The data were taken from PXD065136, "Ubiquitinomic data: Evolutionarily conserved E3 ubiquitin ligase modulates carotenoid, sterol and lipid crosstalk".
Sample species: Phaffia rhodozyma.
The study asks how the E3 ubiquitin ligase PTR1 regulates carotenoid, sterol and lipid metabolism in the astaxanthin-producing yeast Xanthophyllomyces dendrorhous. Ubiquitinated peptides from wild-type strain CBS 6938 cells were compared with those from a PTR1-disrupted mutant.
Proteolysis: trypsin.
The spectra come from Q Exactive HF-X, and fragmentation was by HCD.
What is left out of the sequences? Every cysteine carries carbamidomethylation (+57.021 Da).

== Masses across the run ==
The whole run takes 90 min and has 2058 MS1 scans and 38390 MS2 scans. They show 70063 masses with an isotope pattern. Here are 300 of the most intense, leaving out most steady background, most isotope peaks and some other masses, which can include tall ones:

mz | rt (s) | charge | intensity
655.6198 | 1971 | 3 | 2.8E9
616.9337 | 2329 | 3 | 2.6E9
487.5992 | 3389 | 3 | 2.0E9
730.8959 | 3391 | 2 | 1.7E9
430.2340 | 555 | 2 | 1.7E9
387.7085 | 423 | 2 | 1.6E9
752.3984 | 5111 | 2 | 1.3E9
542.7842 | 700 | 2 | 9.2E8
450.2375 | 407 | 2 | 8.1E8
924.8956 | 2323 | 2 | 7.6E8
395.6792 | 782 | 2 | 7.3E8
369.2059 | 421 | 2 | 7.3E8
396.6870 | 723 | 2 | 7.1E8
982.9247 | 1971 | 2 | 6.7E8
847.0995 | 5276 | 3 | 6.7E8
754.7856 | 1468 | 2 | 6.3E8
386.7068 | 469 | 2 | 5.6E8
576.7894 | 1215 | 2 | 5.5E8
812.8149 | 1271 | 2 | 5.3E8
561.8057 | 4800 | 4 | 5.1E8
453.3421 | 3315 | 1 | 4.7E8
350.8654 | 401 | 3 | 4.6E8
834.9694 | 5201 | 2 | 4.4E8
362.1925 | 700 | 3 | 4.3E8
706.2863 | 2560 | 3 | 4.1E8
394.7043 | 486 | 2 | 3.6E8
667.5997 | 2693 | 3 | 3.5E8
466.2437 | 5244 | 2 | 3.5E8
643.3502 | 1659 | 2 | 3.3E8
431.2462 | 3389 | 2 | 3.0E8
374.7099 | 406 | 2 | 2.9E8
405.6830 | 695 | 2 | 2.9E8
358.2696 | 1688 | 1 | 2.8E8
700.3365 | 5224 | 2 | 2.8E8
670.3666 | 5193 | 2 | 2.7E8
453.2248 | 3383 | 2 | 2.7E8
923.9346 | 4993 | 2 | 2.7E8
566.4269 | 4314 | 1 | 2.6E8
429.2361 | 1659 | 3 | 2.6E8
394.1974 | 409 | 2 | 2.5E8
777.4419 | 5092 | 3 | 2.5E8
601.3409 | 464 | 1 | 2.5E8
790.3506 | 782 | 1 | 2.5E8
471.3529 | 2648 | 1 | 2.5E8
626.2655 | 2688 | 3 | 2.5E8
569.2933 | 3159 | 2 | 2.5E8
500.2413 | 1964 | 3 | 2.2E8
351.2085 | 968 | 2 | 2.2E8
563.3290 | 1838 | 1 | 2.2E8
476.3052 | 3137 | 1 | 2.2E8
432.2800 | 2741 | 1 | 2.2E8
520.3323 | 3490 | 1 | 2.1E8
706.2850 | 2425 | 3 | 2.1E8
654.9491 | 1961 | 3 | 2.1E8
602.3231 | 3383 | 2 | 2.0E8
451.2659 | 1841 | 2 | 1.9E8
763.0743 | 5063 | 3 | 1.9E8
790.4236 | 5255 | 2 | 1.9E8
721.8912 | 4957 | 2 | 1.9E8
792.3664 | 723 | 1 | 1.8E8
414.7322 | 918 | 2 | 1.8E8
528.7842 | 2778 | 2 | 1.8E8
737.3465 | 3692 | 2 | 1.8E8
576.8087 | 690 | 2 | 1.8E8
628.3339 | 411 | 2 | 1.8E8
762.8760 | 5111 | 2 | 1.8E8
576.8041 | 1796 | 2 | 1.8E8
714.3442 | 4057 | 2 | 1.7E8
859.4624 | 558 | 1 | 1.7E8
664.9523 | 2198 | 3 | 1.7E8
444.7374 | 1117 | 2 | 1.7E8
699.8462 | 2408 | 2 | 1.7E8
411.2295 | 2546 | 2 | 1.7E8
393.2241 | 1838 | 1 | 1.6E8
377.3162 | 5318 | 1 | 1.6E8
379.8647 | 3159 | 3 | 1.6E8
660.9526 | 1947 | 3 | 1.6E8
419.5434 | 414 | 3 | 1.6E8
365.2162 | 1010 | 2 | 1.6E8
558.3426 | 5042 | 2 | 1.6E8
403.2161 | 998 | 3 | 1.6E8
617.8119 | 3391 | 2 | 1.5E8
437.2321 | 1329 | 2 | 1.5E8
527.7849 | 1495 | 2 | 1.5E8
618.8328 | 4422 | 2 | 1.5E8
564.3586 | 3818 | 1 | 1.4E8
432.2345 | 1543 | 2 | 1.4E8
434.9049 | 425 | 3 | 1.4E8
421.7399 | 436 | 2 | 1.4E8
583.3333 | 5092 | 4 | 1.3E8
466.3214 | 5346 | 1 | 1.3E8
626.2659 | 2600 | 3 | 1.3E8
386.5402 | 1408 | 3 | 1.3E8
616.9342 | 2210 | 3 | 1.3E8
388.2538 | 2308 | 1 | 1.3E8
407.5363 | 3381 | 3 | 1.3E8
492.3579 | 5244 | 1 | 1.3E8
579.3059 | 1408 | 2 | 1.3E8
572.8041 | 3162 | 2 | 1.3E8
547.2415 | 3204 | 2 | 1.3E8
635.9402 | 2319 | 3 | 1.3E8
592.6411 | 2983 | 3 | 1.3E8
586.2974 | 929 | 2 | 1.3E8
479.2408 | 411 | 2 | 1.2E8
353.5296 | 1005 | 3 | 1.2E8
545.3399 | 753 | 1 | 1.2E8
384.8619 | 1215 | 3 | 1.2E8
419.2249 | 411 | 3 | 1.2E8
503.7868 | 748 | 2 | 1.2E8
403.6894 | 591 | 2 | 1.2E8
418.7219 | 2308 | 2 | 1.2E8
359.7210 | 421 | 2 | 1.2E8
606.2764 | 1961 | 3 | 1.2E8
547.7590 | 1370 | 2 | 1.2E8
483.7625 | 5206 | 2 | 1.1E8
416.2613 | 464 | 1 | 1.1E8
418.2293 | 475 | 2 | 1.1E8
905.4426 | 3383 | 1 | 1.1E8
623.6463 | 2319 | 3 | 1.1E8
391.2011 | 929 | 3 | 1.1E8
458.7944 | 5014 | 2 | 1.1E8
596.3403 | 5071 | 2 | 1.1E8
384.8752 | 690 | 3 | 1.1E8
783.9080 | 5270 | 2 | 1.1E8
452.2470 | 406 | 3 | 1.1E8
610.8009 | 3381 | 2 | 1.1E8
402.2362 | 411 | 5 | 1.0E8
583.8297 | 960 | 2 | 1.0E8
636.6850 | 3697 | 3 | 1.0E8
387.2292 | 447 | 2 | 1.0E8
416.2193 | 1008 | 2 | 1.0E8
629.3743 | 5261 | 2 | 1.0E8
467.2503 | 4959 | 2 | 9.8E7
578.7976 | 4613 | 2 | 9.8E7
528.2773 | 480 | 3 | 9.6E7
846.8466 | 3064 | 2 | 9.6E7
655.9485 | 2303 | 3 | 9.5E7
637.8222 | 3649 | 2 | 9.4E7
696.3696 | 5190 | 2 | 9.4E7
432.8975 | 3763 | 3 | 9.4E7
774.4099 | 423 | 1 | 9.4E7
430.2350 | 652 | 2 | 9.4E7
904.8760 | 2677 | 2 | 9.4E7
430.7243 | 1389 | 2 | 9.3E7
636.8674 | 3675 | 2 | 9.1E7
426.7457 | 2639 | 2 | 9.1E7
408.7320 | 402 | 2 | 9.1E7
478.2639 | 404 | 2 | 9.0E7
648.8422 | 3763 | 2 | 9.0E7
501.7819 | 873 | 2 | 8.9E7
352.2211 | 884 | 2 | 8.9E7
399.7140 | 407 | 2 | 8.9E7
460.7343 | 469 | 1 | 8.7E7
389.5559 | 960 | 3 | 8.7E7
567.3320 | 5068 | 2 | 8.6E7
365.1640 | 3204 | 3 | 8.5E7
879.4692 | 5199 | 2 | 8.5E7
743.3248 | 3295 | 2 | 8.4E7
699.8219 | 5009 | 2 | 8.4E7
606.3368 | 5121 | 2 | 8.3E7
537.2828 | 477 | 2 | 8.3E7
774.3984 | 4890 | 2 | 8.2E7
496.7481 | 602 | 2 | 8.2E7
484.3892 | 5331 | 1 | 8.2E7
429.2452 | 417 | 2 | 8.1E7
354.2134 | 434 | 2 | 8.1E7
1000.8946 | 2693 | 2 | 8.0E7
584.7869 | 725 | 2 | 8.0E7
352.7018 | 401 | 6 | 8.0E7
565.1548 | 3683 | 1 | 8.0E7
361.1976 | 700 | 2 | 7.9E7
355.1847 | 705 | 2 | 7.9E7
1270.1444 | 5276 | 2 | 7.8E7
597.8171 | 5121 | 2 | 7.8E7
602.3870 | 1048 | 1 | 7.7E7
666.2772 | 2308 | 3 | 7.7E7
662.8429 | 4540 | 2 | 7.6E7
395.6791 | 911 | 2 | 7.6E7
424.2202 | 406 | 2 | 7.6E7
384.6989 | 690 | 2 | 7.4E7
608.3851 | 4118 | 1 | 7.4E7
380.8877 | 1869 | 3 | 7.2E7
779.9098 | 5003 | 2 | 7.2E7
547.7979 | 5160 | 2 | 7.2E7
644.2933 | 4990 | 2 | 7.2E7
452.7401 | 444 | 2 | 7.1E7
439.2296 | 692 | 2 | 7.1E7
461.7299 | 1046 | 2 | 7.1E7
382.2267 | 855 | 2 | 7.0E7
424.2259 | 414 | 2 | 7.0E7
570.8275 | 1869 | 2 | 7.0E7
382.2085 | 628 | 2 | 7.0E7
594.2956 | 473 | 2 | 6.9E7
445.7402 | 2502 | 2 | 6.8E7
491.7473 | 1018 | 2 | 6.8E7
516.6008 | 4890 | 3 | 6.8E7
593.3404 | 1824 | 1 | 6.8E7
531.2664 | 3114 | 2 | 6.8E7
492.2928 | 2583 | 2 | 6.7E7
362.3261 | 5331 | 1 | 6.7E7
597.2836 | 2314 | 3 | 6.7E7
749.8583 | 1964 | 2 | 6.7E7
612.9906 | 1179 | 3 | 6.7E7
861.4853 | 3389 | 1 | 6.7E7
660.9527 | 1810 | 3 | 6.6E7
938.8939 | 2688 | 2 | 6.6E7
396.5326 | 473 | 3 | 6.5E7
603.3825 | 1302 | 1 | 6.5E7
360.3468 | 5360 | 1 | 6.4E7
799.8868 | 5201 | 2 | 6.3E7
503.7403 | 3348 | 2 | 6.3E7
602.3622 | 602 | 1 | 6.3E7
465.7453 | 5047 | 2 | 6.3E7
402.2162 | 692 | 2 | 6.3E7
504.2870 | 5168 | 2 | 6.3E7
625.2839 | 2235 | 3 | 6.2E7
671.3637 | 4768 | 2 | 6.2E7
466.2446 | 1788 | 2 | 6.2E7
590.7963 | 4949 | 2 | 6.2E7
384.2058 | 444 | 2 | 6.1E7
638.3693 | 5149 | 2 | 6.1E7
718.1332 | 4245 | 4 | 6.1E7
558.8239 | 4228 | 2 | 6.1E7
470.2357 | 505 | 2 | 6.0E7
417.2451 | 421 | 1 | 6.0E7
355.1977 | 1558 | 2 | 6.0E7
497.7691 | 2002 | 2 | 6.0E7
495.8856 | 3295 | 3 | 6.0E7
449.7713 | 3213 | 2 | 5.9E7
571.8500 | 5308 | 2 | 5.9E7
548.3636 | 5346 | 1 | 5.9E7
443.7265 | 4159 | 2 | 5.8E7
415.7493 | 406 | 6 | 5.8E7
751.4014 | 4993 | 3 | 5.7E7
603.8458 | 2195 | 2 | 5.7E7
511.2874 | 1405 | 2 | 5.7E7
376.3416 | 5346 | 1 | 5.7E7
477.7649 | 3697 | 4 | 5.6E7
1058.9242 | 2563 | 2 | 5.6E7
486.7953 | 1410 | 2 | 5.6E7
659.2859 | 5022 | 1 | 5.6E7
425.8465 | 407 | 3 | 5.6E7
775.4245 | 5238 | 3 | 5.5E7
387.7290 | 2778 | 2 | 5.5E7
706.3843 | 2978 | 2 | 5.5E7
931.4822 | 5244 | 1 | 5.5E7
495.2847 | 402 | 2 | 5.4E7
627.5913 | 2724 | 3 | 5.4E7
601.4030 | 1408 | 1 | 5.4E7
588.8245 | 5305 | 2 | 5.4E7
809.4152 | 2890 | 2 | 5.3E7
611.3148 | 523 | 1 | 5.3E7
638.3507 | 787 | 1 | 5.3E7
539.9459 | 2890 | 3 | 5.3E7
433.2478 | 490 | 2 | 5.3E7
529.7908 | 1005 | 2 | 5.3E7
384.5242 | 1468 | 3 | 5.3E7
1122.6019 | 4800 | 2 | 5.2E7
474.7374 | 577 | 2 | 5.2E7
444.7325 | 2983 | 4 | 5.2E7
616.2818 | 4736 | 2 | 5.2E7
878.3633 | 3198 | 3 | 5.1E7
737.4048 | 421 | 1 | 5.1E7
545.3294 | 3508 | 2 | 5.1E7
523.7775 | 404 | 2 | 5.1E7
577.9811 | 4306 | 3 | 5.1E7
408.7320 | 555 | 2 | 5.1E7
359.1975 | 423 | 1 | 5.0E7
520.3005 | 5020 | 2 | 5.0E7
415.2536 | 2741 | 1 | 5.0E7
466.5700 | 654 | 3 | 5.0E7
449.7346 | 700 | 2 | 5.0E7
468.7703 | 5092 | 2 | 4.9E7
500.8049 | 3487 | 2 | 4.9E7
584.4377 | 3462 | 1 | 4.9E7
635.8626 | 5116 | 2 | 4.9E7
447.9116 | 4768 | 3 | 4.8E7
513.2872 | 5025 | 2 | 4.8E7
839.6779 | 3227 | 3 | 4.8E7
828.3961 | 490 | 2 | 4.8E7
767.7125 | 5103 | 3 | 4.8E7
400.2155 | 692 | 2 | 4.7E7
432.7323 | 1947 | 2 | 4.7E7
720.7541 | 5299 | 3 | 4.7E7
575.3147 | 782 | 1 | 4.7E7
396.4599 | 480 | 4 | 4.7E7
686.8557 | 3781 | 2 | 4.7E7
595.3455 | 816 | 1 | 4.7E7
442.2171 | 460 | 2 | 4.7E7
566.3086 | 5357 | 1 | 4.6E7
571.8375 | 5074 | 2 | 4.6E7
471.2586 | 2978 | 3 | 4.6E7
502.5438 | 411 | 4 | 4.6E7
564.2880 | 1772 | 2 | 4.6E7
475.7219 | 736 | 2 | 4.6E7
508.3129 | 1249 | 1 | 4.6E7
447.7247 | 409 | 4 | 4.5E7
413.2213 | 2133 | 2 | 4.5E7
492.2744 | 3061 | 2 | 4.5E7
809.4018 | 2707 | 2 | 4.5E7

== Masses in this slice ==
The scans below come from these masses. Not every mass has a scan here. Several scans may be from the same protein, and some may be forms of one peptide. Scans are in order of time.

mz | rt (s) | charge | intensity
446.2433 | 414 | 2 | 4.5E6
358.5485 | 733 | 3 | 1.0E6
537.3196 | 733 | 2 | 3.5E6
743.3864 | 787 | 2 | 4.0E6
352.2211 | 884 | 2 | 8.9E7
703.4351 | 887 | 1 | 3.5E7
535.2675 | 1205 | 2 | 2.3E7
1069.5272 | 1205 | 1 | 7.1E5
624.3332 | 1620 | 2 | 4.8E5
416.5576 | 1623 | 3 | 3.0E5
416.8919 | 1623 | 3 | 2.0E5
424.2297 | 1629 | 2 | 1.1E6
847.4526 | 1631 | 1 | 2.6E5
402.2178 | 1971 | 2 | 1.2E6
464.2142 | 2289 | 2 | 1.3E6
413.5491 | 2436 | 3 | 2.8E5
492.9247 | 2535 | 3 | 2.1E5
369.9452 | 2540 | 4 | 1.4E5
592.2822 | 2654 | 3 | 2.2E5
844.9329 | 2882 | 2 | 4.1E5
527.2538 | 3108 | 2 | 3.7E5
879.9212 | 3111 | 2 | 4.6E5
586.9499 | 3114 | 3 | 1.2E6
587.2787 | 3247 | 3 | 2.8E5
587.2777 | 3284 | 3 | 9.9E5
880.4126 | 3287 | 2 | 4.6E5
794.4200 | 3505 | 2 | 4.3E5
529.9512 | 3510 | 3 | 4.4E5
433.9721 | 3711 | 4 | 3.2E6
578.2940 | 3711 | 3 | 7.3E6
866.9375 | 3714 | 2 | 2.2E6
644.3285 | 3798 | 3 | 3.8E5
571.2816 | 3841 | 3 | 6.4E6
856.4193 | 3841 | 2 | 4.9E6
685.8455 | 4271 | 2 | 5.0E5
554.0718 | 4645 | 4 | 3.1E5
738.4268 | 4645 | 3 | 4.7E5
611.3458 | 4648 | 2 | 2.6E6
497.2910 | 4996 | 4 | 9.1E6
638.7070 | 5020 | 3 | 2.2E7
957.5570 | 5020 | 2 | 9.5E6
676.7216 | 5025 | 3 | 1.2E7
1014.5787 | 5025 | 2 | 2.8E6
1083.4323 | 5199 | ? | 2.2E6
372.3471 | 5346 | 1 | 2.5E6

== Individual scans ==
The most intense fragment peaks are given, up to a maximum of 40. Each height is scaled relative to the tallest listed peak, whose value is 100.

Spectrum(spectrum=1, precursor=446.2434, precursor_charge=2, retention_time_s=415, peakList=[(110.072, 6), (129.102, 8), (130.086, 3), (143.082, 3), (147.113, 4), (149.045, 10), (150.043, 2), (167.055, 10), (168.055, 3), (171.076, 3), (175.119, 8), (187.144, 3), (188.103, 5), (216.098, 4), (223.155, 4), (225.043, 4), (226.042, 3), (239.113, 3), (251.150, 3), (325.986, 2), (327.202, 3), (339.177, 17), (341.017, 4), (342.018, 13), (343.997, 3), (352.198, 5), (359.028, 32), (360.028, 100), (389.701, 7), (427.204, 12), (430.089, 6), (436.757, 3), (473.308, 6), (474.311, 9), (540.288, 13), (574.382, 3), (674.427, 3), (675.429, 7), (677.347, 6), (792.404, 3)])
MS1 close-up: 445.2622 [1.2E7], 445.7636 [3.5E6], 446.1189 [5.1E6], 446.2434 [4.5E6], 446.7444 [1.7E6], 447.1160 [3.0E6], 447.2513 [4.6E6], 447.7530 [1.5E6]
Likeliest peptide: LTHIHDR
Reliability: secure, 99%
Fragment matches:
mz,ion
110.072,imm H
175.119,y1
187.144,a2
339.177,y5 2+
352.198,b3
389.701,y6 2+
427.204,y3
540.288,y4
677.347,y5

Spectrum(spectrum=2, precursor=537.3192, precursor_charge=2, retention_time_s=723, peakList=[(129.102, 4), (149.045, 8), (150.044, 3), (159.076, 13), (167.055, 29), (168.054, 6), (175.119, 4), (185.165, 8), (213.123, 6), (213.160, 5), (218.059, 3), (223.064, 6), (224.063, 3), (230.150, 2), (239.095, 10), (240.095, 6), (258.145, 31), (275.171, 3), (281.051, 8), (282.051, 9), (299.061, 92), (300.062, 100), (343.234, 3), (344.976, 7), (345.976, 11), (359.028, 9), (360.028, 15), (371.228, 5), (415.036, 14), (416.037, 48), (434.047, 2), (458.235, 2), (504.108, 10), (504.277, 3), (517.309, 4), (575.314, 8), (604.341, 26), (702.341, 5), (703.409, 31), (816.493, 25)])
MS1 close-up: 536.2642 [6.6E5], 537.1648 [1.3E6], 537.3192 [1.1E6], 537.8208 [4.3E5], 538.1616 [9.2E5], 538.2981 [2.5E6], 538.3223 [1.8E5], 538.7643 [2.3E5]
Likeliest peptide: TGVIVSK(gg)QK
Reliability: secure, 99%
Fragment matches:
mz,ion
129.102,y1-H2O
159.076,b2
230.150,a3
258.145,b3
275.171,y2
343.234,a4
371.228,b4
458.235,internal-SK(gg)Q
517.309,y3
604.341,y4
703.409,y5
816.493,y6

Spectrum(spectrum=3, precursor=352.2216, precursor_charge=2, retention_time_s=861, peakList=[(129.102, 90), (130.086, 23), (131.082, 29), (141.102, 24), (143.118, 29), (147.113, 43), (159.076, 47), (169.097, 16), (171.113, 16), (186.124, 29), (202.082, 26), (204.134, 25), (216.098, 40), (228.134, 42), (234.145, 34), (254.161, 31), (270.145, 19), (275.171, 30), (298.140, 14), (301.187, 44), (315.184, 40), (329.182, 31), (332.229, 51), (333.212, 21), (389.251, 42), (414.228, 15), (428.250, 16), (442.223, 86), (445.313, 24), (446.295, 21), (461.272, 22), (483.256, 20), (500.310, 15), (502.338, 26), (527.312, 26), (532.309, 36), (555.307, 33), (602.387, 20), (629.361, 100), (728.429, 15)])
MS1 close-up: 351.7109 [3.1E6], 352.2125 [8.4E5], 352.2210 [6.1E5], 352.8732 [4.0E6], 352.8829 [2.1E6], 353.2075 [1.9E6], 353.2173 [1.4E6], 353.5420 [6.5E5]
Against scan 2, this peptide measures about 370.20 Da lighter. The peaks in common include scan 2's b2. Shifted by that mass: scan 2's y3 to 147.113 (y1 here), y4 to 234.145 (y2 here), y5 to 333.212 (y3 here), y6 to 446.295 (y4 here).
Likeliest peptide: TGVIVSK
Reliability: probable, 95%
Fragment matches:
mz,ion
129.102,y1-H2O
130.086,y1-NH3
131.082,a2
147.113,y1
159.076,b2
234.145,y2
333.212,y3
446.295,y4
602.387,y6
Likely also present: TGGIVPAEGKK (3+), giving b3 216.098, b4 329.182, y3 332.229, b5 428.250, y4 461.272, y5 532.309, y6 629.361, y7 728.429

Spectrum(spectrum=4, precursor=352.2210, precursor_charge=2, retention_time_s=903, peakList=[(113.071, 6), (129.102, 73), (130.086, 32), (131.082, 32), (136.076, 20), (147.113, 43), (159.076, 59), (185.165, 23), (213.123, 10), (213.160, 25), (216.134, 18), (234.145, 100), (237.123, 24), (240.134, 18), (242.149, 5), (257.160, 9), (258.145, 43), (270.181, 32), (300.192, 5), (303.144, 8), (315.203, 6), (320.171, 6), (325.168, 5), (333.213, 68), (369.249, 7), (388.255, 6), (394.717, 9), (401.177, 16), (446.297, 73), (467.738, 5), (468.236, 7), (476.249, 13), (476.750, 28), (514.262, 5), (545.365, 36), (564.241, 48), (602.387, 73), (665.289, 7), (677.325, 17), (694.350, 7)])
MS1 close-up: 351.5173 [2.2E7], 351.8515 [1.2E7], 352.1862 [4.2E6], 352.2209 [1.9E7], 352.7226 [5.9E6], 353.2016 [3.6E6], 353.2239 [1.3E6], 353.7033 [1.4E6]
The same precursor as scan 3. Shared peaks include that scan's b2, y1, y2, y3, y4 and y6.
Likeliest peptide: TGVIVSK
Reliability: secure, 98%
Fragment matches:
mz,ion
129.102,y1-H2O
130.086,y1-NH3
131.082,a2
147.113,y1
159.076,b2
185.165,internal-VI-CO
213.160,internal-VI
216.134,y2-H2O
234.145,y2
240.134,b3-H2O
258.145,b3
270.181,internal-GVI
300.192,internal-IVS
315.203,y3-H2O
333.213,y3
369.249,internal-GVIV
446.297,y4
545.365,y5
602.387,y6

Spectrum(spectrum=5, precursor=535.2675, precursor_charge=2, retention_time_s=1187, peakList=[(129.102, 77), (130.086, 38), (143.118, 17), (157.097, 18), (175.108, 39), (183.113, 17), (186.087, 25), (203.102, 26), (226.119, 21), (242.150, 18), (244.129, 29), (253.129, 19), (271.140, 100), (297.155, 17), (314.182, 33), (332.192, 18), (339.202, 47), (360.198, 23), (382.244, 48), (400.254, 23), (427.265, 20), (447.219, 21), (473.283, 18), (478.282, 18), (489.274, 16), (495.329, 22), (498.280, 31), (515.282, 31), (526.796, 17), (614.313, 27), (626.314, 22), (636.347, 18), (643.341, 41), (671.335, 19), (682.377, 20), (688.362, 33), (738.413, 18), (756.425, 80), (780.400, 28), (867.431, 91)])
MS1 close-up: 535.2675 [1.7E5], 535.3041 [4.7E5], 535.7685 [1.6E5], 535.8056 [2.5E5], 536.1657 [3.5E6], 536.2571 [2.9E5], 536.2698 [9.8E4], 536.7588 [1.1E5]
Likeliest peptide: TTSGSYIANR
Reliability: secure, 99%
Fragment matches:
mz,ion
175.108,a2
203.102,b2
360.198,y3
473.283,y4
636.347,y5
780.400,y7
867.431,y8

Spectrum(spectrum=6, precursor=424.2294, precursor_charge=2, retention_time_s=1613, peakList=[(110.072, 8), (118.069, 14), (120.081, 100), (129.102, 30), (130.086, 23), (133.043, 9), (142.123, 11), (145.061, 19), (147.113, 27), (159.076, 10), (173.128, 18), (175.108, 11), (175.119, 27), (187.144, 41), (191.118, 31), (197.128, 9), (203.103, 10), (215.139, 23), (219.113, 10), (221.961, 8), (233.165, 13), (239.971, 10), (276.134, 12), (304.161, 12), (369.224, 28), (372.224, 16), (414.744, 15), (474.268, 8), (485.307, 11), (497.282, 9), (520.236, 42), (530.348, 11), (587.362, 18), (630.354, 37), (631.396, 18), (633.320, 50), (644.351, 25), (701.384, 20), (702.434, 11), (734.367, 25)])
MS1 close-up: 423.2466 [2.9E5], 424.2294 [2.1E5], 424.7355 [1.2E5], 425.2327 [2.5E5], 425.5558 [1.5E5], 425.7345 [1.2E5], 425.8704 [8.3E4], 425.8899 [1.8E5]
Likeliest peptide: LTISEER
Reliability: secure, 98%
Fragment matches:
mz,ion
175.119,y1
187.144,a2
197.128,b2-H2O
215.139,b2
304.161,y2
520.236,y4
633.320,y5
734.367,y6

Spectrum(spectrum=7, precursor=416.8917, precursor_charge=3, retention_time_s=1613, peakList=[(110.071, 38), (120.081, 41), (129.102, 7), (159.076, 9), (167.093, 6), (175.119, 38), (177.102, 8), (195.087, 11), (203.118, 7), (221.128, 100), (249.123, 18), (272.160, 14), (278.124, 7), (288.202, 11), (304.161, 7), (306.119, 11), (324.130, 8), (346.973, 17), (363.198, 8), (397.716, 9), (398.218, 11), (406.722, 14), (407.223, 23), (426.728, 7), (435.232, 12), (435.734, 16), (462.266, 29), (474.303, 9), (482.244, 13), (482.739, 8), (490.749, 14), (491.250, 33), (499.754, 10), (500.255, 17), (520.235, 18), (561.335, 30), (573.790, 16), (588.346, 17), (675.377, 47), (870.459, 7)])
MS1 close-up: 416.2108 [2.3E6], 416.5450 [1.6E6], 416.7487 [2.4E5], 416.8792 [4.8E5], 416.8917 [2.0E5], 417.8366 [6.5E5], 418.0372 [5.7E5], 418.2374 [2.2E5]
Likeliest peptide: GTK(gg)LTISEER at M+1
Reliability: uncertain, 50%
Fragment matches:
mz,ion
159.076,b2
175.119,y1
304.161,y2
520.235,y4

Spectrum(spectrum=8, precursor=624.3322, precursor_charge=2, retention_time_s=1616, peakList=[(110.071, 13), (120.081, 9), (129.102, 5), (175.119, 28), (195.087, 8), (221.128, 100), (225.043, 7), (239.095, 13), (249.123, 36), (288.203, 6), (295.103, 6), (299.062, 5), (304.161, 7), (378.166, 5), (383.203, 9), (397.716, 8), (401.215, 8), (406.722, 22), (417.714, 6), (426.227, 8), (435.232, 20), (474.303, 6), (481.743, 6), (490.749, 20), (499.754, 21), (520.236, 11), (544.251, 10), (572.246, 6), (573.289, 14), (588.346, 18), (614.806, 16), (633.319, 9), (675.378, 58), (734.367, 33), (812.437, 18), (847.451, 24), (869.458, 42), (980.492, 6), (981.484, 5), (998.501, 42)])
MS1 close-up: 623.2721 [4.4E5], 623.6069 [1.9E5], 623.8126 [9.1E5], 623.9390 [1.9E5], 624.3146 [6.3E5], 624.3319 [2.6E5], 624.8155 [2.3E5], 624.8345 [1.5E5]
Compared with scan 6, the neutral mass is about 400.21 Da heavier. Shared peaks include scan 6's y1, y2, y4, y5 and y6.
Likeliest peptide: GTK(gg)LTISEER
Reliability: secure, 99%
Fragment matches:
mz,ion
175.119,y1
304.161,y2
383.203,b3-H2O
401.215,b3
520.236,y4
633.319,y5
734.367,y6
847.451,y7

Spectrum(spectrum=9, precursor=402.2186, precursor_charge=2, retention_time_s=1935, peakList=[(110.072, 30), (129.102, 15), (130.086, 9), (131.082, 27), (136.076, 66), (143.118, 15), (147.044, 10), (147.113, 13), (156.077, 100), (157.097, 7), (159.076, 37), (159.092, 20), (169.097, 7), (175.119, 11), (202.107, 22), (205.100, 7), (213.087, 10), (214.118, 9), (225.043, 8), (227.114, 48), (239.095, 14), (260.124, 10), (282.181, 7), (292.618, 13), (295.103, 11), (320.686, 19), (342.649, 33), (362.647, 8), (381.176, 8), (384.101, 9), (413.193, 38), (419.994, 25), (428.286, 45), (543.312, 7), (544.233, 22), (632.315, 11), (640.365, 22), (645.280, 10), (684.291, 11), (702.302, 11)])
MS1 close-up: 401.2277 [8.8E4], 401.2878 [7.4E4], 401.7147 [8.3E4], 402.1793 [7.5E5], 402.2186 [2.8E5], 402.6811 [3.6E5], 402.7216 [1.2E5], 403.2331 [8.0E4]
Likeliest peptide: YPDPAIK
Reliability: secure, 99%
Fragment matches:
mz,ion
129.102,y1-H2O
130.086,y1-NH3
136.076,imm Y
147.113,y1
282.181,internal-PAI
320.686,y6 2+
381.176,internal-PDPA
428.286,y4
543.312,y5
640.365,y6

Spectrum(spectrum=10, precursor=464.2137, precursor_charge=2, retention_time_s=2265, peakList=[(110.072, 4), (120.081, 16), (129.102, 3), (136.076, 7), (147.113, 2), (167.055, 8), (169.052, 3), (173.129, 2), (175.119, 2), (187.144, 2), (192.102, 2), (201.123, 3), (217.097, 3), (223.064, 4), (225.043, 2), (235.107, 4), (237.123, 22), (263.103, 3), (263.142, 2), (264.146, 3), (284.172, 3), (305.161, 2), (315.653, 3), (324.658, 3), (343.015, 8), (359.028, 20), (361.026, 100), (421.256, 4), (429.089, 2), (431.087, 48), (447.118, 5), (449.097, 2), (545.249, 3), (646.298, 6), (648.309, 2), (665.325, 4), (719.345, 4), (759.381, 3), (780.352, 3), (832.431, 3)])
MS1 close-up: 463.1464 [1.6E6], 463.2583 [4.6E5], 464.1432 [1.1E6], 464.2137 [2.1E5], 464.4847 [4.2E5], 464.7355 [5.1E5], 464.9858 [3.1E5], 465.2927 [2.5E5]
Likeliest peptide: FDFEQNK
Reliability: probable, 90%
Fragment matches:
mz,ion
120.081,imm F
129.102,y1-H2O
147.113,y1
235.107,a2
263.103,b2
324.658,y5-NH3 2+
648.309,y5-NH3
665.325,y5
780.352,y6

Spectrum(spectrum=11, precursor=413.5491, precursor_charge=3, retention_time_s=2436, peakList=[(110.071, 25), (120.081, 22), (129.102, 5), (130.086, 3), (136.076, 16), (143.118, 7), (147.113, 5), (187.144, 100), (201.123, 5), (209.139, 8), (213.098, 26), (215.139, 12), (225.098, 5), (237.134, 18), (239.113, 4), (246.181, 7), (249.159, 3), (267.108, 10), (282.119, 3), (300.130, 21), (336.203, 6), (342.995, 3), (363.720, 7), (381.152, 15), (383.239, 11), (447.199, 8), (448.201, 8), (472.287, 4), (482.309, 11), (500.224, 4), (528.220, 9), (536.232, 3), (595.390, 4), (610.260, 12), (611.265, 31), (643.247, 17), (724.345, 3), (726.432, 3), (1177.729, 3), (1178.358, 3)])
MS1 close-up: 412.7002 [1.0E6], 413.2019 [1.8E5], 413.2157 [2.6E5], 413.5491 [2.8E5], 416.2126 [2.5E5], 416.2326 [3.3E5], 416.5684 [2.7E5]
Likeliest peptide: HEGGFDIVHVK at M+1
Reliability: secure, 99%
Fragment matches:
mz,ion
110.071,imm H
120.081,imm F
129.102,y1-H2O
130.086,y1-NH3
147.113,y1
239.113,a2
246.181,y2
267.108,b2
336.203,internal-VHV
381.152,b4
383.239,y3
482.309,y4
500.224,a5
528.220,b5
595.390,y5
643.247,b6

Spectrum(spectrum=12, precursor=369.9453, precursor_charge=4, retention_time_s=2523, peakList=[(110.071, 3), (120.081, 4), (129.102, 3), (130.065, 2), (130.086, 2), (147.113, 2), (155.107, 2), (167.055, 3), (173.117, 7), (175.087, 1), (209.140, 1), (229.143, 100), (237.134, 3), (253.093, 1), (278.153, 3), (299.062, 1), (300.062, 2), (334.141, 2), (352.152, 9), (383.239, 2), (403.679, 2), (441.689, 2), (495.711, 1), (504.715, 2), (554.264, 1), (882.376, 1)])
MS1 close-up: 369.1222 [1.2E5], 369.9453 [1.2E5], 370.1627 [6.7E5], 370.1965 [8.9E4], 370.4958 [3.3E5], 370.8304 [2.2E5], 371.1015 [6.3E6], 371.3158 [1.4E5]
Likeliest peptide: (pyro)-QKHEGGFDIVHVK
Reliability: probable, 90%
Fragment matches:
mz,ion
110.071,imm H
120.081,imm F
129.102,y1-H2O
130.086,y1-NH3
147.113,y1
383.239,y3
441.689,b8 2+
882.376,b8

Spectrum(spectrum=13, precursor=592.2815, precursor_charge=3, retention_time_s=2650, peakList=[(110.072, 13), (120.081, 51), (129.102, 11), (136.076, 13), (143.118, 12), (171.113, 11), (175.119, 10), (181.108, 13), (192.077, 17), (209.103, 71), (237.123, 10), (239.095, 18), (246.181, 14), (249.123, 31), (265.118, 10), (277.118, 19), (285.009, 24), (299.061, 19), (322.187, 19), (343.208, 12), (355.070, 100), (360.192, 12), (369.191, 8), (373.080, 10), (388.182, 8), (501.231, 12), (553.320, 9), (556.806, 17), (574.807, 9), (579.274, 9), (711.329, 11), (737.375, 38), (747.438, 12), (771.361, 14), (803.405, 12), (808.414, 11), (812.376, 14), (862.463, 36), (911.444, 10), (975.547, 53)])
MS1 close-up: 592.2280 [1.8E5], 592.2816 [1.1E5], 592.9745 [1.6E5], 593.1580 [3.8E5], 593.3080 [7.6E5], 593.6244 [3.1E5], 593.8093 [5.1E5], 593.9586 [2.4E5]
Likeliest peptide: FEAGNVVM(ox)VTGGHNNGR
Reliability: probable, 90%
Fragment matches:
mz,ion
110.072,imm H
120.081,imm F
175.119,y1
249.123,a2
277.118,b2
579.274,y11 2+
711.329,y7
812.376,y8
911.444,y9

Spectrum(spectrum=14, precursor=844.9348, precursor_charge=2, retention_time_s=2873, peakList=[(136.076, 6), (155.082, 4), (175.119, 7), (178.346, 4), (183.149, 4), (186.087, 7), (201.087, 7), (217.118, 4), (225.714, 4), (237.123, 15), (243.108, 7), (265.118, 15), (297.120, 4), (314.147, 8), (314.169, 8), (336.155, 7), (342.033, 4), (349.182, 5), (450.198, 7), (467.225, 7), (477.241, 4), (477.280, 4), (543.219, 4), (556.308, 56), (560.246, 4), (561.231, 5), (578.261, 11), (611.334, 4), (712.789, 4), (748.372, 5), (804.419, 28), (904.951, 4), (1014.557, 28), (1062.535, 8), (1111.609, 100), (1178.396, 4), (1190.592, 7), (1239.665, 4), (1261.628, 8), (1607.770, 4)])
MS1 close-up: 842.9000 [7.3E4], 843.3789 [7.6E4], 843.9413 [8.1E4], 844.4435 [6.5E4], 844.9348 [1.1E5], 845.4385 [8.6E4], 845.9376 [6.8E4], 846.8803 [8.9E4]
Likeliest peptide: TYANQPPLPTTSTAAR
Reliability: probable, 90%
Fragment matches:
mz,ion
136.076,imm Y
175.119,y1
186.087,internal-AN
237.123,a2
243.108,internal-NQ
265.118,b2
314.147,internal-ANQ
336.155,b3
450.198,b4
556.308,y11 2+
560.246,b5-H2O
561.231,b5-NH3
578.261,b5
611.334,y12-H2O 2+
804.419,y8
1014.557,y10
1111.609,y11
1239.665,y12

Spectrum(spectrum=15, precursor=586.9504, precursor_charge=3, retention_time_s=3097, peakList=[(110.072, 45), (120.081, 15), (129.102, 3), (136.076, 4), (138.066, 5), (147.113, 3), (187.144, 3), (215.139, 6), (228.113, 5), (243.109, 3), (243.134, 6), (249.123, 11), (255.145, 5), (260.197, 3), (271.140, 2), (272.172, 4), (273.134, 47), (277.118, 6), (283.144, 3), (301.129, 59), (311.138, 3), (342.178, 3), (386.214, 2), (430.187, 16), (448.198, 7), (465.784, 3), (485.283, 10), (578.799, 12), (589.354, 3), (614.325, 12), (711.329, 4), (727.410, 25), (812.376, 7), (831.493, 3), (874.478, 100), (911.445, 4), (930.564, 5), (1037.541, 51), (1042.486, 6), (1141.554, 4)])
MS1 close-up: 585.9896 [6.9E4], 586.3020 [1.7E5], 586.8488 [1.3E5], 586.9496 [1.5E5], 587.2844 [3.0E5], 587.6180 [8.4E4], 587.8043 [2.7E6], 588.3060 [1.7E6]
Compared with scan 13, the neutral mass is about 15.99 Da lighter. The peaks in common include scan 13's b2, y7, y8 and y9.
Likeliest peptide: FEAGNVVMVTGGHNNGR
Reliability: probable, 90%
Fragment matches:
mz,ion
110.072,imm H
120.081,imm F
249.123,a2
277.118,b2
711.329,y7
812.376,y8
911.445,y9
1042.486,y10
1141.554,y11
Likely also present: HYFIEVNPR (2+), giving y2 272.172, b2 301.129, y3 386.214, b3 448.198, y4 485.283, y5 614.325, y6 727.410, y7 874.478, y8 1037.541

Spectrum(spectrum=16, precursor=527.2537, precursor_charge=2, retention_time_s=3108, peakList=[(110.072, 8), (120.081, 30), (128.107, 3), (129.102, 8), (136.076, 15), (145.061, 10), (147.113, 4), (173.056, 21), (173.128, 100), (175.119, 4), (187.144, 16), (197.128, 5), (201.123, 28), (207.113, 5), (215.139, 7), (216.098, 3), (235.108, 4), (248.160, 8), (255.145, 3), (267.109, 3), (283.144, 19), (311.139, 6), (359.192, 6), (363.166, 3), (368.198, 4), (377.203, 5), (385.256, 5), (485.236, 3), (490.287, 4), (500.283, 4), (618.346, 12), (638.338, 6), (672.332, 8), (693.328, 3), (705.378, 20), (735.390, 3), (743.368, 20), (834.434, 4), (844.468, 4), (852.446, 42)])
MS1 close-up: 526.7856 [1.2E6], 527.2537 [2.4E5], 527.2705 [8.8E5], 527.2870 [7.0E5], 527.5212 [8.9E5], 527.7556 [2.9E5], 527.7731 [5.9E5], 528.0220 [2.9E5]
Likeliest peptide: FYAGDDIPR
Reliability: secure, 99%
Fragment matches:
mz,ion
120.081,imm F
136.076,imm Y
175.119,y1
255.145,y2-NH3
283.144,a2
311.139,b2
385.256,y3
500.283,y4
672.332,y6
743.368,y7
Likely also present: TVFSGALETK (2+), giving y1 147.113, b2 201.123, y2 248.160, y3 377.203, y4 490.287, y6 618.346, y7 705.378, y8 852.446

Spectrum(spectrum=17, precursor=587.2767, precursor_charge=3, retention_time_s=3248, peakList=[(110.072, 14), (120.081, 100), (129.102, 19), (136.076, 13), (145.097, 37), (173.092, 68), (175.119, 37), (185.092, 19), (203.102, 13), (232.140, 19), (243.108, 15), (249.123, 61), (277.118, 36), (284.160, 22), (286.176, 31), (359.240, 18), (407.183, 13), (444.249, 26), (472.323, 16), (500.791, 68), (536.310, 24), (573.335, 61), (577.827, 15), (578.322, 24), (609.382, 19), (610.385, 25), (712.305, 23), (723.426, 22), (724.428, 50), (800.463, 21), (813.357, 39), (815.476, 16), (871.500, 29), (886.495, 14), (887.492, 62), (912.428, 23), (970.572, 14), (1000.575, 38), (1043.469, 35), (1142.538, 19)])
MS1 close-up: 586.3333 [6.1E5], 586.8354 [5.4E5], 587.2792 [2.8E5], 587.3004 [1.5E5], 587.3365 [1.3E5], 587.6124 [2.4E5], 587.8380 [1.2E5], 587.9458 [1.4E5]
Relative to scan 15, this peptide measures about 0.98 Da heavier. Shared peaks include scan 15's b2. Shifted by that mass: that scan's y7 to 712.305, y8 to 813.357, y9 to 912.428, y10 to 1043.469, y11 to 1142.538.
Likeliest peptide: FEAGNVVMVTGGHNN(deam)GR
Reliability: probable, 90%
Other candidates: FEAGNVVMVTGGHN(deam)NGR (outside chance, 10%)
Fragment matches (top candidate):
mz,ion
110.072,imm H
120.081,imm F
175.119,y1
232.140,y2
243.108,internal-AGN
249.123,a2
277.118,b2
407.183,y8 2+
712.305,y7
813.357,y8
912.428,y9
1043.469,y10
1142.538,y11

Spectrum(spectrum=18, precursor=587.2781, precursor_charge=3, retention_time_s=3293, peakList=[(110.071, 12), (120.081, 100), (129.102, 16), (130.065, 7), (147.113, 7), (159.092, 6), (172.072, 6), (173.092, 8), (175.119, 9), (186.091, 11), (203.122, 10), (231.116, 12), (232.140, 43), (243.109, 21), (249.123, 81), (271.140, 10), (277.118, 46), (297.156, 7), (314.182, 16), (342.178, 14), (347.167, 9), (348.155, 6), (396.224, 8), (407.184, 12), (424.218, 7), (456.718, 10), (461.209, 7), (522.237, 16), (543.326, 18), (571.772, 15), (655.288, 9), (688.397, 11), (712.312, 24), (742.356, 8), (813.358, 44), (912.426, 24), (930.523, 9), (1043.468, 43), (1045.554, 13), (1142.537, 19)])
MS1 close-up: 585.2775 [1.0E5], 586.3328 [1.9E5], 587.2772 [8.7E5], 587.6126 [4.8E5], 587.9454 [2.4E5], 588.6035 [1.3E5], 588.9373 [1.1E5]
The same precursor as scan 17. The peaks in common include scan 17's y1, y2, y7, y8, y8 2+, y9, y10 and y11.
Likeliest peptide: FEAGNVVMVTGGHNN(deam)GR
Reliability: secure, 99%
Fragment matches:
mz,ion
110.071,imm H
120.081,imm F
172.072,internal-GN
175.119,y1
203.122,internal-VM-CO
231.116,internal-VM
232.140,y2
243.109,internal-AGN
249.123,a2
271.140,internal-GNV
277.118,b2
342.178,internal-AGNV
347.167,y3
348.155,b3
407.184,y8 2+
456.718,y9 2+
461.209,y4
522.237,y10 2+
571.772,y11 2+
655.288,y6
712.312,y7
742.356,y15 2+
813.358,y8
912.426,y9
1043.468,y10
1142.537,y11

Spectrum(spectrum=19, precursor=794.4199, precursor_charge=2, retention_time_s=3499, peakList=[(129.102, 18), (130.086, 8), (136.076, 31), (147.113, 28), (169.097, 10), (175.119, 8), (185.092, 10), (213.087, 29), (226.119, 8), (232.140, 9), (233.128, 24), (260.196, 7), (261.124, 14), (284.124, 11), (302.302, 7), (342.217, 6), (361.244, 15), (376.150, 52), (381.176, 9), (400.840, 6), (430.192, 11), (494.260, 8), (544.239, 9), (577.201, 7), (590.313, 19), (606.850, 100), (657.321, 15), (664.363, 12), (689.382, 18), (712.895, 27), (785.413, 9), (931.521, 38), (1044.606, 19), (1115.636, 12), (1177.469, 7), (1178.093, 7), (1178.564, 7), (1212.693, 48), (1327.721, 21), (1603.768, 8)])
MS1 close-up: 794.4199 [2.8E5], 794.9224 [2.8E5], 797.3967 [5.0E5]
Relative to scan 9, the neutral mass is about 784.40 Da heavier. Shared peaks include scan 9's y1. Shifted by that mass, divided by the ion's charge: that scan's y4 to 1212.693 (y10 here), y5 to 1327.721 (y11 here), y6 2+ to 712.895 (y12 2+ here).
Likeliest peptide: YPDPAIK(gg)VNDTIK
Reliability: secure, 99%
Fragment matches:
mz,ion
129.102,y1-H2O
130.086,y1-NH3
136.076,imm Y
147.113,y1
169.097,internal-PA
185.092,internal-PD-CO
213.087,internal-PD
233.128,a2
260.196,y2
261.124,b2
284.124,internal-DPA
361.244,y3
376.150,b3
381.176,internal-PDPA
430.192,internal-VNDT
494.260,internal-PDPAI
544.239,b5
590.313,y5
606.850,y10 2+
657.321,b6
664.363,y11 2+
689.382,y6
712.895,y12 2+
785.413,precursor-H2O 2+
931.521,y7
1044.606,y8
1115.636,y9
1212.693,y10
1327.721,y11

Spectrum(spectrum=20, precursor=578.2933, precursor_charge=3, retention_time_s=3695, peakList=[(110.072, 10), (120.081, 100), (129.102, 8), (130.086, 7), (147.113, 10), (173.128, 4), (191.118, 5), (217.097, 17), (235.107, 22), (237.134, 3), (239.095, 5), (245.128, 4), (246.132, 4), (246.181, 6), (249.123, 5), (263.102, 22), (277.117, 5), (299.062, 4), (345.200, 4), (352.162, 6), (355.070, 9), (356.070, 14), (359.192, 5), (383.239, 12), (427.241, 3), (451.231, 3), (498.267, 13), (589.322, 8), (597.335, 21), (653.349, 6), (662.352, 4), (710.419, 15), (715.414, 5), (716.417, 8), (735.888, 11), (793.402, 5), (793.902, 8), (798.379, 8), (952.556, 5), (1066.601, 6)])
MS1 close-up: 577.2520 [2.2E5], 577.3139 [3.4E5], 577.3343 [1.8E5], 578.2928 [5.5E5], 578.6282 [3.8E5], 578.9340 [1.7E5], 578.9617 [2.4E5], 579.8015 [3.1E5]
Likeliest peptide: FDFEQNK(gg)IVDHVK
Reliability: secure, 99%
Fragment matches:
mz,ion
110.072,imm H
120.081,imm F
129.102,y1-H2O
130.086,y1-NH3
147.113,y1
235.107,a2
237.134,internal-HV
246.181,y2
249.123,internal-FE-CO
263.102,b2
277.117,internal-FE
352.162,internal-VDH
383.239,y3
451.231,internal-VDHV
498.267,y4
589.322,y9-NH3 2+
597.335,y5
653.349,y10-H2O 2+
662.352,y10 2+
710.419,y6
735.888,y11 2+
793.402,y12 2+
793.902,y12 2+ M+1
952.556,y7
1066.601,y8

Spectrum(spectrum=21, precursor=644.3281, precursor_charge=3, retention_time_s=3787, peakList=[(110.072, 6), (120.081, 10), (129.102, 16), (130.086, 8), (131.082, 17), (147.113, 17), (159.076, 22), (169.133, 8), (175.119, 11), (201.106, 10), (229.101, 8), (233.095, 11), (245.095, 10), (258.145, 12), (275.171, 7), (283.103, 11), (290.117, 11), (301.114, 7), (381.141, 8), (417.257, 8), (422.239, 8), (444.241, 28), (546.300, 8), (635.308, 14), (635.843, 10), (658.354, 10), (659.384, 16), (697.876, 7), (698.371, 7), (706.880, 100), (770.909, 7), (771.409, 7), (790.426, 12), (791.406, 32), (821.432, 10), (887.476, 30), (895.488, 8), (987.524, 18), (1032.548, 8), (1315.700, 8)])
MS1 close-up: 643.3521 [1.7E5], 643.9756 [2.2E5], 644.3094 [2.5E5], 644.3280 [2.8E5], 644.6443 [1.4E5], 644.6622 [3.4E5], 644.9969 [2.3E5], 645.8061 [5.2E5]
Likeliest peptide: SAMTGAPPSVHTTASIFQK
Reliability: secure, 99%
Fragment matches:
mz,ion
110.072,imm H
120.081,imm F
129.102,y1-H2O
130.086,y1-NH3
131.082,a2
147.113,y1
159.076,b2
233.095,internal-MT
258.145,y2-NH3
275.171,y2
290.117,b3
422.239,y3
658.354,y12 2+
697.876,y13-H2O 2+
698.371,y13-NH3 2+
706.880,y13 2+
770.909,y15 2+
771.409,y15 2+ M+1
821.432,y16 2+
895.488,y8
1032.548,y9
1315.700,y12

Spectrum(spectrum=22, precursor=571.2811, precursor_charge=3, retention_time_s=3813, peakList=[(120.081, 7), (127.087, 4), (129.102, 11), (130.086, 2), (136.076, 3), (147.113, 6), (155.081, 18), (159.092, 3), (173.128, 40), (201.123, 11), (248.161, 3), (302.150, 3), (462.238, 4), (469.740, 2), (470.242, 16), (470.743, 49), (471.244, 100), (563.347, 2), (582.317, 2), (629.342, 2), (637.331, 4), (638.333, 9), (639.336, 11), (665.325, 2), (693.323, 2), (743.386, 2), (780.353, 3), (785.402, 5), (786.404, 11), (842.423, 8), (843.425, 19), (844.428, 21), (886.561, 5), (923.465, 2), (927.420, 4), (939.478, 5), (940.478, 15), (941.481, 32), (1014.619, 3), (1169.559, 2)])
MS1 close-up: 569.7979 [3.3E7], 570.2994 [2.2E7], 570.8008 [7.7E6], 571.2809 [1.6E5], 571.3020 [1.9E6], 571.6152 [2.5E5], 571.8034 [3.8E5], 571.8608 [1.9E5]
Compared with scan 10, the neutral mass is about 784.41 Da heavier. Recurring here: that scan's y1, y5 and y6.
Likeliest peptide: VNDTIK(gg)FDFEQNK
Reliability: probable, 90%
Fragment matches:
mz,ion
120.081,imm F
129.102,y1-H2O
130.086,y1-NH3
147.113,y1
665.325,y5
780.353,y6
927.420,y7
1169.559,y8

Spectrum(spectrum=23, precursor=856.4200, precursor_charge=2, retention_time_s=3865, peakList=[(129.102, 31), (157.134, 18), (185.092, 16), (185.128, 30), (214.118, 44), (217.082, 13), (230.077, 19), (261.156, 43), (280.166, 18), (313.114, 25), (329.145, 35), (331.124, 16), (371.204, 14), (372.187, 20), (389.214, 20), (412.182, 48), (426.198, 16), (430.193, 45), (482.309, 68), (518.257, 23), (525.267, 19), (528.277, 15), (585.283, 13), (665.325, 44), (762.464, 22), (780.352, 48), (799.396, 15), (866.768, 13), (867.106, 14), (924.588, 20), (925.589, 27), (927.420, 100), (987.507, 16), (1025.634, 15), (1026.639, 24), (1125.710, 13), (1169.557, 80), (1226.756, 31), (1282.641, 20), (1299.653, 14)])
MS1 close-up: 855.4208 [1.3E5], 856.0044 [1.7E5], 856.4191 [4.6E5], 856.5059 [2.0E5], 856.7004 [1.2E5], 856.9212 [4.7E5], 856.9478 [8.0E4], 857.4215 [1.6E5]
The same neutral mass as scan 22, at another charge. Shared peaks include scan 22's y5, y6, y7 and y8.
Likeliest peptide: VNDTIK(gg)FDFEQNK
Reliability: secure, 99%
Fragment matches:
mz,ion
129.102,y1-H2O
214.118,b2
217.082,internal-DT
230.077,internal-ND
261.156,y2
313.114,internal-NDT-H2O
329.145,b3
331.124,internal-NDT
371.204,y3-H2O
372.187,y3-NH3
389.214,y3
412.182,b4-H2O
430.193,b4
518.257,y4
525.267,b5-H2O
585.283,y8 2+
665.325,y5
780.352,y6
927.420,y7
1169.557,y8
1282.641,y9

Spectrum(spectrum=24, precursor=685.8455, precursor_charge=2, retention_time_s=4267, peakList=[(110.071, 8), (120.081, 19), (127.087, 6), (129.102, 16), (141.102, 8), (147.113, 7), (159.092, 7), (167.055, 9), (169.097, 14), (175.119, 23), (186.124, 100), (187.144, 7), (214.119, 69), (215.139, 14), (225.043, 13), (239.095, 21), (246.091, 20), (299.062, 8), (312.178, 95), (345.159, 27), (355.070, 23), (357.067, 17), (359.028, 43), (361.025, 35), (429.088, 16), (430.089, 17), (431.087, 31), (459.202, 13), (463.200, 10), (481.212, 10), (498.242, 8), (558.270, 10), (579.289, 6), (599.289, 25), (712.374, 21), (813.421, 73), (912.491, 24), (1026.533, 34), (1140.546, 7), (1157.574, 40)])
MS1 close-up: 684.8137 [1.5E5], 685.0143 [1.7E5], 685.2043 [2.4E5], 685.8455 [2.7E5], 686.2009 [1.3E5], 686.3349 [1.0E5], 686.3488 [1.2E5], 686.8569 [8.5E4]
Likeliest peptide: no confident match

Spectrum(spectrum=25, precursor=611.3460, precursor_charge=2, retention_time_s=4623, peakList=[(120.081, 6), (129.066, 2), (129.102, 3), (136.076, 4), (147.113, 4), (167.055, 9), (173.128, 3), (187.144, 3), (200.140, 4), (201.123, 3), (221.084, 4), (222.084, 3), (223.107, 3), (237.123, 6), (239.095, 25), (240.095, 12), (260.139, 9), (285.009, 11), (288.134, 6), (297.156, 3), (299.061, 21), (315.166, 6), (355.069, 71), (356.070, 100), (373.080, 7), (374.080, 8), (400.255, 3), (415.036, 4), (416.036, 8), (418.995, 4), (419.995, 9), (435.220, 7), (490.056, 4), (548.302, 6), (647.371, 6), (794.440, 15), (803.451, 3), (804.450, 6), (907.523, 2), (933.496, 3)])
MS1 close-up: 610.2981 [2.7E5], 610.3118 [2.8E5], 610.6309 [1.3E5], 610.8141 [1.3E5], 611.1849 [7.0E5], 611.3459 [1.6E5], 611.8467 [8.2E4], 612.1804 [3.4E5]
Likeliest peptide: LSNIFVIGSGSK
Reliability: probable, 90%
Fragment matches:
mz,ion
120.081,imm F
129.102,y1-H2O
147.113,y1
173.128,a2
201.123,b2
297.156,b3-H2O
315.166,b3
435.220,y5
548.302,y6
647.371,y7
794.440,y8
907.523,y9

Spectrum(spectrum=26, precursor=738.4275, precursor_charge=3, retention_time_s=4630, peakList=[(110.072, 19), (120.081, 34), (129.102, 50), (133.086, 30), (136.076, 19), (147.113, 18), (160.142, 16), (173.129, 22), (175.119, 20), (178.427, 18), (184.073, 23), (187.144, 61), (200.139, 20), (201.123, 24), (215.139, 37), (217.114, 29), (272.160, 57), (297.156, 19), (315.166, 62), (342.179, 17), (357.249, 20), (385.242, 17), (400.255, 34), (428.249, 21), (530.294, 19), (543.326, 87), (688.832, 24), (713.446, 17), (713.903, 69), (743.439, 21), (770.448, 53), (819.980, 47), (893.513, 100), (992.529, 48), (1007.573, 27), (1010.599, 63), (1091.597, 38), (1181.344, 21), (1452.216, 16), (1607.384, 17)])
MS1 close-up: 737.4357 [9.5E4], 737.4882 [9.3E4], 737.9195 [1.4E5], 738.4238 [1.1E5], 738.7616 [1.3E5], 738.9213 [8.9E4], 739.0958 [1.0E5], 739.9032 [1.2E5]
Against scan 25, this peptide measures about 991.58 Da heavier. Recurring here: that scan's b2, b3 and y1.
Likeliest peptide: LSNIFVIGSGSKPAVSLPK(gg)GK
Reliability: secure, 98%
Fragment matches:
mz,ion
120.081,imm F
129.102,y1-H2O
147.113,y1
173.129,a2
201.123,b2
297.156,b3-H2O
315.166,b3
400.255,a4
428.249,b4
543.326,y4
713.903,y14 2+
743.439,y6
770.448,y15 2+
819.980,y16 2+
893.513,y17 2+
1010.599,y9

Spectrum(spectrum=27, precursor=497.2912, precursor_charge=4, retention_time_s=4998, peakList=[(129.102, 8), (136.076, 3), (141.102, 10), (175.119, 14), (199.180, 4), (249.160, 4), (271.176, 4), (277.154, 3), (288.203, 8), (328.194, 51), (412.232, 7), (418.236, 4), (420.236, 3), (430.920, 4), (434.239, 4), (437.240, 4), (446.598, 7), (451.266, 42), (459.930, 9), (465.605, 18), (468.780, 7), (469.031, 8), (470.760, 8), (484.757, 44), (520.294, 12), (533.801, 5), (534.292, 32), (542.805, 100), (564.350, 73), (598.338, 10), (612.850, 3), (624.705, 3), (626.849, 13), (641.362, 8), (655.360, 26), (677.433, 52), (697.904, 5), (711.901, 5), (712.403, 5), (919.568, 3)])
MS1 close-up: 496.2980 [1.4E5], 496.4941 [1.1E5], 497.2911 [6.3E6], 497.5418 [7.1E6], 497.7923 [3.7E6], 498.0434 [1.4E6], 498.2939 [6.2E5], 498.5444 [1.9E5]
Likeliest peptide: unidentified

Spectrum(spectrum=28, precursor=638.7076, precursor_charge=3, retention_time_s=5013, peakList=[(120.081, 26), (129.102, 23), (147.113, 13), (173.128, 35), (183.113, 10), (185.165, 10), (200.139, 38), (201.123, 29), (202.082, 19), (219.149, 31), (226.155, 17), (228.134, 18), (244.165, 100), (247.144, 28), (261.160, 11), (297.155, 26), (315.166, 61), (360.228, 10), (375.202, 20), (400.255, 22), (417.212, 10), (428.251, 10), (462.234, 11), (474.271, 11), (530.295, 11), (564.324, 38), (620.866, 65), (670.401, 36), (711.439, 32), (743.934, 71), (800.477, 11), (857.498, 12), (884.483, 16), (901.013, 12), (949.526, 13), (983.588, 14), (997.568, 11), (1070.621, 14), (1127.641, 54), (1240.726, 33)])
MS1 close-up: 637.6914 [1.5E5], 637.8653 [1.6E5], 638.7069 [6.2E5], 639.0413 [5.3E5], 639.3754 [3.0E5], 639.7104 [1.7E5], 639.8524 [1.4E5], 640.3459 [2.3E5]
Compared with scan 25, this peptide measures about 692.42 Da heavier. The peaks in common include that scan's b2, b3 and y1. Moved by the same mass: scan 25's y5 to 1127.641 (y12 here), y6 to 1240.726 (y13 here).
Likeliest peptide: LSNIFVIGSGSKPAVSLPK
Reliability: secure, 99%
Fragment matches:
mz,ion
120.081,imm F
129.102,y1-H2O
147.113,y1
173.128,a2
183.113,b2-H2O
200.139,internal-NI-CO
201.123,b2
202.082,internal-SN
219.149,internal-FV-CO
226.155,y2-H2O
228.134,internal-NI
244.165,y2
247.144,internal-FV
261.160,internal-IF
297.155,b3-H2O
315.166,b3
360.228,internal-IFV
375.202,internal-NIF
400.255,a4
428.251,b4
462.234,internal-SNIF
474.271,internal-NIFV
564.324,y12 2+
620.866,y13 2+
670.401,y14 2+
711.439,y7
743.934,y15 2+
800.477,y16 2+
857.498,y17 2+
901.013,y18 2+
983.588,y10
1070.621,y11
1127.641,y12
1240.726,y13

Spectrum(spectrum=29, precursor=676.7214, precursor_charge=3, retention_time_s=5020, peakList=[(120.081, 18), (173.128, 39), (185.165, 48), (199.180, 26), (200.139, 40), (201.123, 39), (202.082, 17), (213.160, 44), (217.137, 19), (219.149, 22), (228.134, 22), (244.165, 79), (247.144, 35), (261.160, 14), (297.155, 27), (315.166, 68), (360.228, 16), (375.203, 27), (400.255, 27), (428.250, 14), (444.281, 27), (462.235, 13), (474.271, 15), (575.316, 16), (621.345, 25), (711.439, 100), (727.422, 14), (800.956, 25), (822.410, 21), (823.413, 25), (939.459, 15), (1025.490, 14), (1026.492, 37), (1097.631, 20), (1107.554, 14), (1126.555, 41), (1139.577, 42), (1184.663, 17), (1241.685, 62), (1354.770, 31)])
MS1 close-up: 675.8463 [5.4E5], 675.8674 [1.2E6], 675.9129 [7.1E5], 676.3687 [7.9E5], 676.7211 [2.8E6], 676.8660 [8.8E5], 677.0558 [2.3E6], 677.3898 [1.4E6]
Compared with scan 28, this peptide measures about 114.04 Da heavier. Recurring here: scan 28's b2, b3, b4, y2 and y7. Shifted by that mass, divided by the ion's charge: that scan's y10 to 1097.631, y11 to 1184.663, y12 to 1241.685, y12 2+ to 621.345, y13 to 1354.770.
Likeliest peptide: LSNIFVIGSGSK(gg)PAVSLPK
Reliability: secure, 99%
Fragment matches:
mz,ion
120.081,imm F
173.128,a2
185.165,internal-VI-CO
200.139,internal-NI-CO
201.123,b2
202.082,internal-SN
213.160,internal-VI
219.149,internal-FV-CO
228.134,internal-NI
244.165,y2
247.144,internal-FV
261.160,internal-IF
297.155,b3-H2O
315.166,b3
360.228,internal-IFV
375.203,internal-NIF
400.255,a4
428.250,b4
444.281,y4
462.235,internal-SNIF
474.271,internal-NIFV
575.316,b5
621.345,y12 2+
711.439,y7
727.422,y14 2+
800.956,y15 2+
1097.631,y10
1184.663,y11
1241.685,y12
1354.770,y13

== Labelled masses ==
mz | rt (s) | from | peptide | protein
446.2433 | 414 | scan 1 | LTHIHDR | Proteasome subunit beta (A0A0F7SSQ7)
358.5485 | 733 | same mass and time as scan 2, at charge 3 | TGVIVSK(gg)QK | 40S ribosomal protein S4 (A0A0F7SUM4)
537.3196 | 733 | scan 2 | TGVIVSK(gg)QK | 40S ribosomal protein S4 (A0A0F7SUM4)
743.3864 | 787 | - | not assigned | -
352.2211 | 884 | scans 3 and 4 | TGVIVSK | 40S ribosomal protein S4 (A0A0F7SUM4)
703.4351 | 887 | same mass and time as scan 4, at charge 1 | TGVIVSK | 40S ribosomal protein S4 (A0A0F7SUM4)
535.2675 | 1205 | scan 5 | TTSGSYIANR | Proteasome subunit beta (A0A0F7SSQ7)
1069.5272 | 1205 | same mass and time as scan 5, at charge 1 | TTSGSYIANR | Proteasome subunit beta (A0A0F7SSQ7)
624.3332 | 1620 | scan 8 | GTK(gg)LTISEER | 40S ribosomal protein S4 (A0A0F7SUM4)
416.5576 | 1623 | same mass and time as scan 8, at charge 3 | GTK(gg)LTISEER | 40S ribosomal protein S4 (A0A0F7SUM4)
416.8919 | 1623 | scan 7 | GTK(gg)LTISEER at M+1 (uncertain) | 40S ribosomal protein S4 (A0A0F7SUM4), if the peptide is right
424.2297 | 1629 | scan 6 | LTISEER | 40S ribosomal protein S4 (A0A0F7SUM4)
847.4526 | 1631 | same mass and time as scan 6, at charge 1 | LTISEER | 40S ribosomal protein S4 (A0A0F7SUM4)
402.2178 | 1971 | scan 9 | YPDPAIK | 40S ribosomal protein S4 (A0A0F7SUM4)
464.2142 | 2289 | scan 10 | FDFEQNK | 40S ribosomal protein S4 (A0A0F7SUM4)
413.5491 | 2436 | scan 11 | HEGGFDIVHVK at M+1 | 40S ribosomal protein S4 (A0A0F7SUM4)
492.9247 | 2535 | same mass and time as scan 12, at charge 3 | (pyro)-QKHEGGFDIVHVK | 40S ribosomal protein S4 (A0A0F7SUM4)
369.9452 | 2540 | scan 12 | (pyro)-QKHEGGFDIVHVK | 40S ribosomal protein S4 (A0A0F7SUM4)
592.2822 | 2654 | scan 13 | FEAGNVVM(ox)VTGGHNNGR | 40S ribosomal protein S4 (A0A0F7SUM4)
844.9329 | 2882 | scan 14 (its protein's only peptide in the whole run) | TYANQPPLPTTSTAAR | Pkinase-domain-containing protein (A0A0F7STQ3) (rests on one peptide)
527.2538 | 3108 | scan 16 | FYAGDDIPR | Proteasome subunit beta (A0A0F7SSQ7)
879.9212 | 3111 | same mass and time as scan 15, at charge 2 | FEAGNVVMVTGGHNNGR | 40S ribosomal protein S4 (A0A0F7SUM4)
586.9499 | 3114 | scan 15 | FEAGNVVMVTGGHNNGR | 40S ribosomal protein S4 (A0A0F7SUM4)
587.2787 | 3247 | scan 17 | FEAGNVVMVTGGHNN(deam)GR (site uncertain) | 40S ribosomal protein S4 (A0A0F7SUM4)
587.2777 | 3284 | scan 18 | FEAGNVVMVTGGHNN(deam)GR | 40S ribosomal protein S4 (A0A0F7SUM4)
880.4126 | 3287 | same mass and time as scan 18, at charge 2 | FEAGNVVMVTGGHNN(deam)GR | 40S ribosomal protein S4 (A0A0F7SUM4)
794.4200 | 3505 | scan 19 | YPDPAIK(gg)VNDTIK | 40S ribosomal protein S4 (A0A0F7SUM4)
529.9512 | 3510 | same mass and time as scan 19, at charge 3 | YPDPAIK(gg)VNDTIK | 40S ribosomal protein S4 (A0A0F7SUM4)
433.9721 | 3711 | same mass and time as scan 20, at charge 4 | FDFEQNK(gg)IVDHVK | 40S ribosomal protein S4 (A0A0F7SUM4)
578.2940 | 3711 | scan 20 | FDFEQNK(gg)IVDHVK | 40S ribosomal protein S4 (A0A0F7SUM4)
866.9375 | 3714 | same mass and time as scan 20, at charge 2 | FDFEQNK(gg)IVDHVK | 40S ribosomal protein S4 (A0A0F7SUM4)
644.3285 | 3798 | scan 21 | SAMTGAPPSVHTTASIFQK | Proteasome subunit beta (A0A0F7SSQ7)
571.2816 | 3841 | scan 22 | VNDTIK(gg)FDFEQNK | 40S ribosomal protein S4 (A0A0F7SUM4)
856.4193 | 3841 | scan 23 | VNDTIK(gg)FDFEQNK | 40S ribosomal protein S4 (A0A0F7SUM4)
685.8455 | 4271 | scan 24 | not assigned | -
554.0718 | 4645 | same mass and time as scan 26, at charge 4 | LSNIFVIGSGSKPAVSLPK(gg)GK | 40S ribosomal protein S4 (A0A0F7SUM4)
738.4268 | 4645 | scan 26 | LSNIFVIGSGSKPAVSLPK(gg)GK | 40S ribosomal protein S4 (A0A0F7SUM4)
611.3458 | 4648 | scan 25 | LSNIFVIGSGSK | 40S ribosomal protein S4 (A0A0F7SUM4)
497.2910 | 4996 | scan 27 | not assigned | -
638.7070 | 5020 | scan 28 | LSNIFVIGSGSKPAVSLPK | 40S ribosomal protein S4 (A0A0F7SUM4)
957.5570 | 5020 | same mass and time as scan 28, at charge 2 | LSNIFVIGSGSKPAVSLPK | 40S ribosomal protein S4 (A0A0F7SUM4)
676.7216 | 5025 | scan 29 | LSNIFVIGSGSK(gg)PAVSLPK | 40S ribosomal protein S4 (A0A0F7SUM4)
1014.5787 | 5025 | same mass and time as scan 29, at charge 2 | LSNIFVIGSGSK(gg)PAVSLPK | 40S ribosomal protein S4 (A0A0F7SUM4)
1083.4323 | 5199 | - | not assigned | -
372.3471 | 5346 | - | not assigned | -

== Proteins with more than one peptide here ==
- Scans 1, 5, 16 and 21: 4 peptides of Proteasome subunit beta (A0A0F7SSQ7, Phaffia rhodozyma). These scans cover residues 39-48, 53-59, 86-104 and 207-215 of its 237 residues.
- Scans 2, 3, 4, 6, 8, 9, 10, 11, 12, 13, 15, 17, 18, 19, 20, 22, 23, 25, 26, 28 and 29: 15 peptides of 40S ribosomal protein S4 (A0A0F7SUM4, Phaffia rhodozyma). These scans cover residues 149-211 and 222-252 of its 261 residues. Scan 7 may belong here too.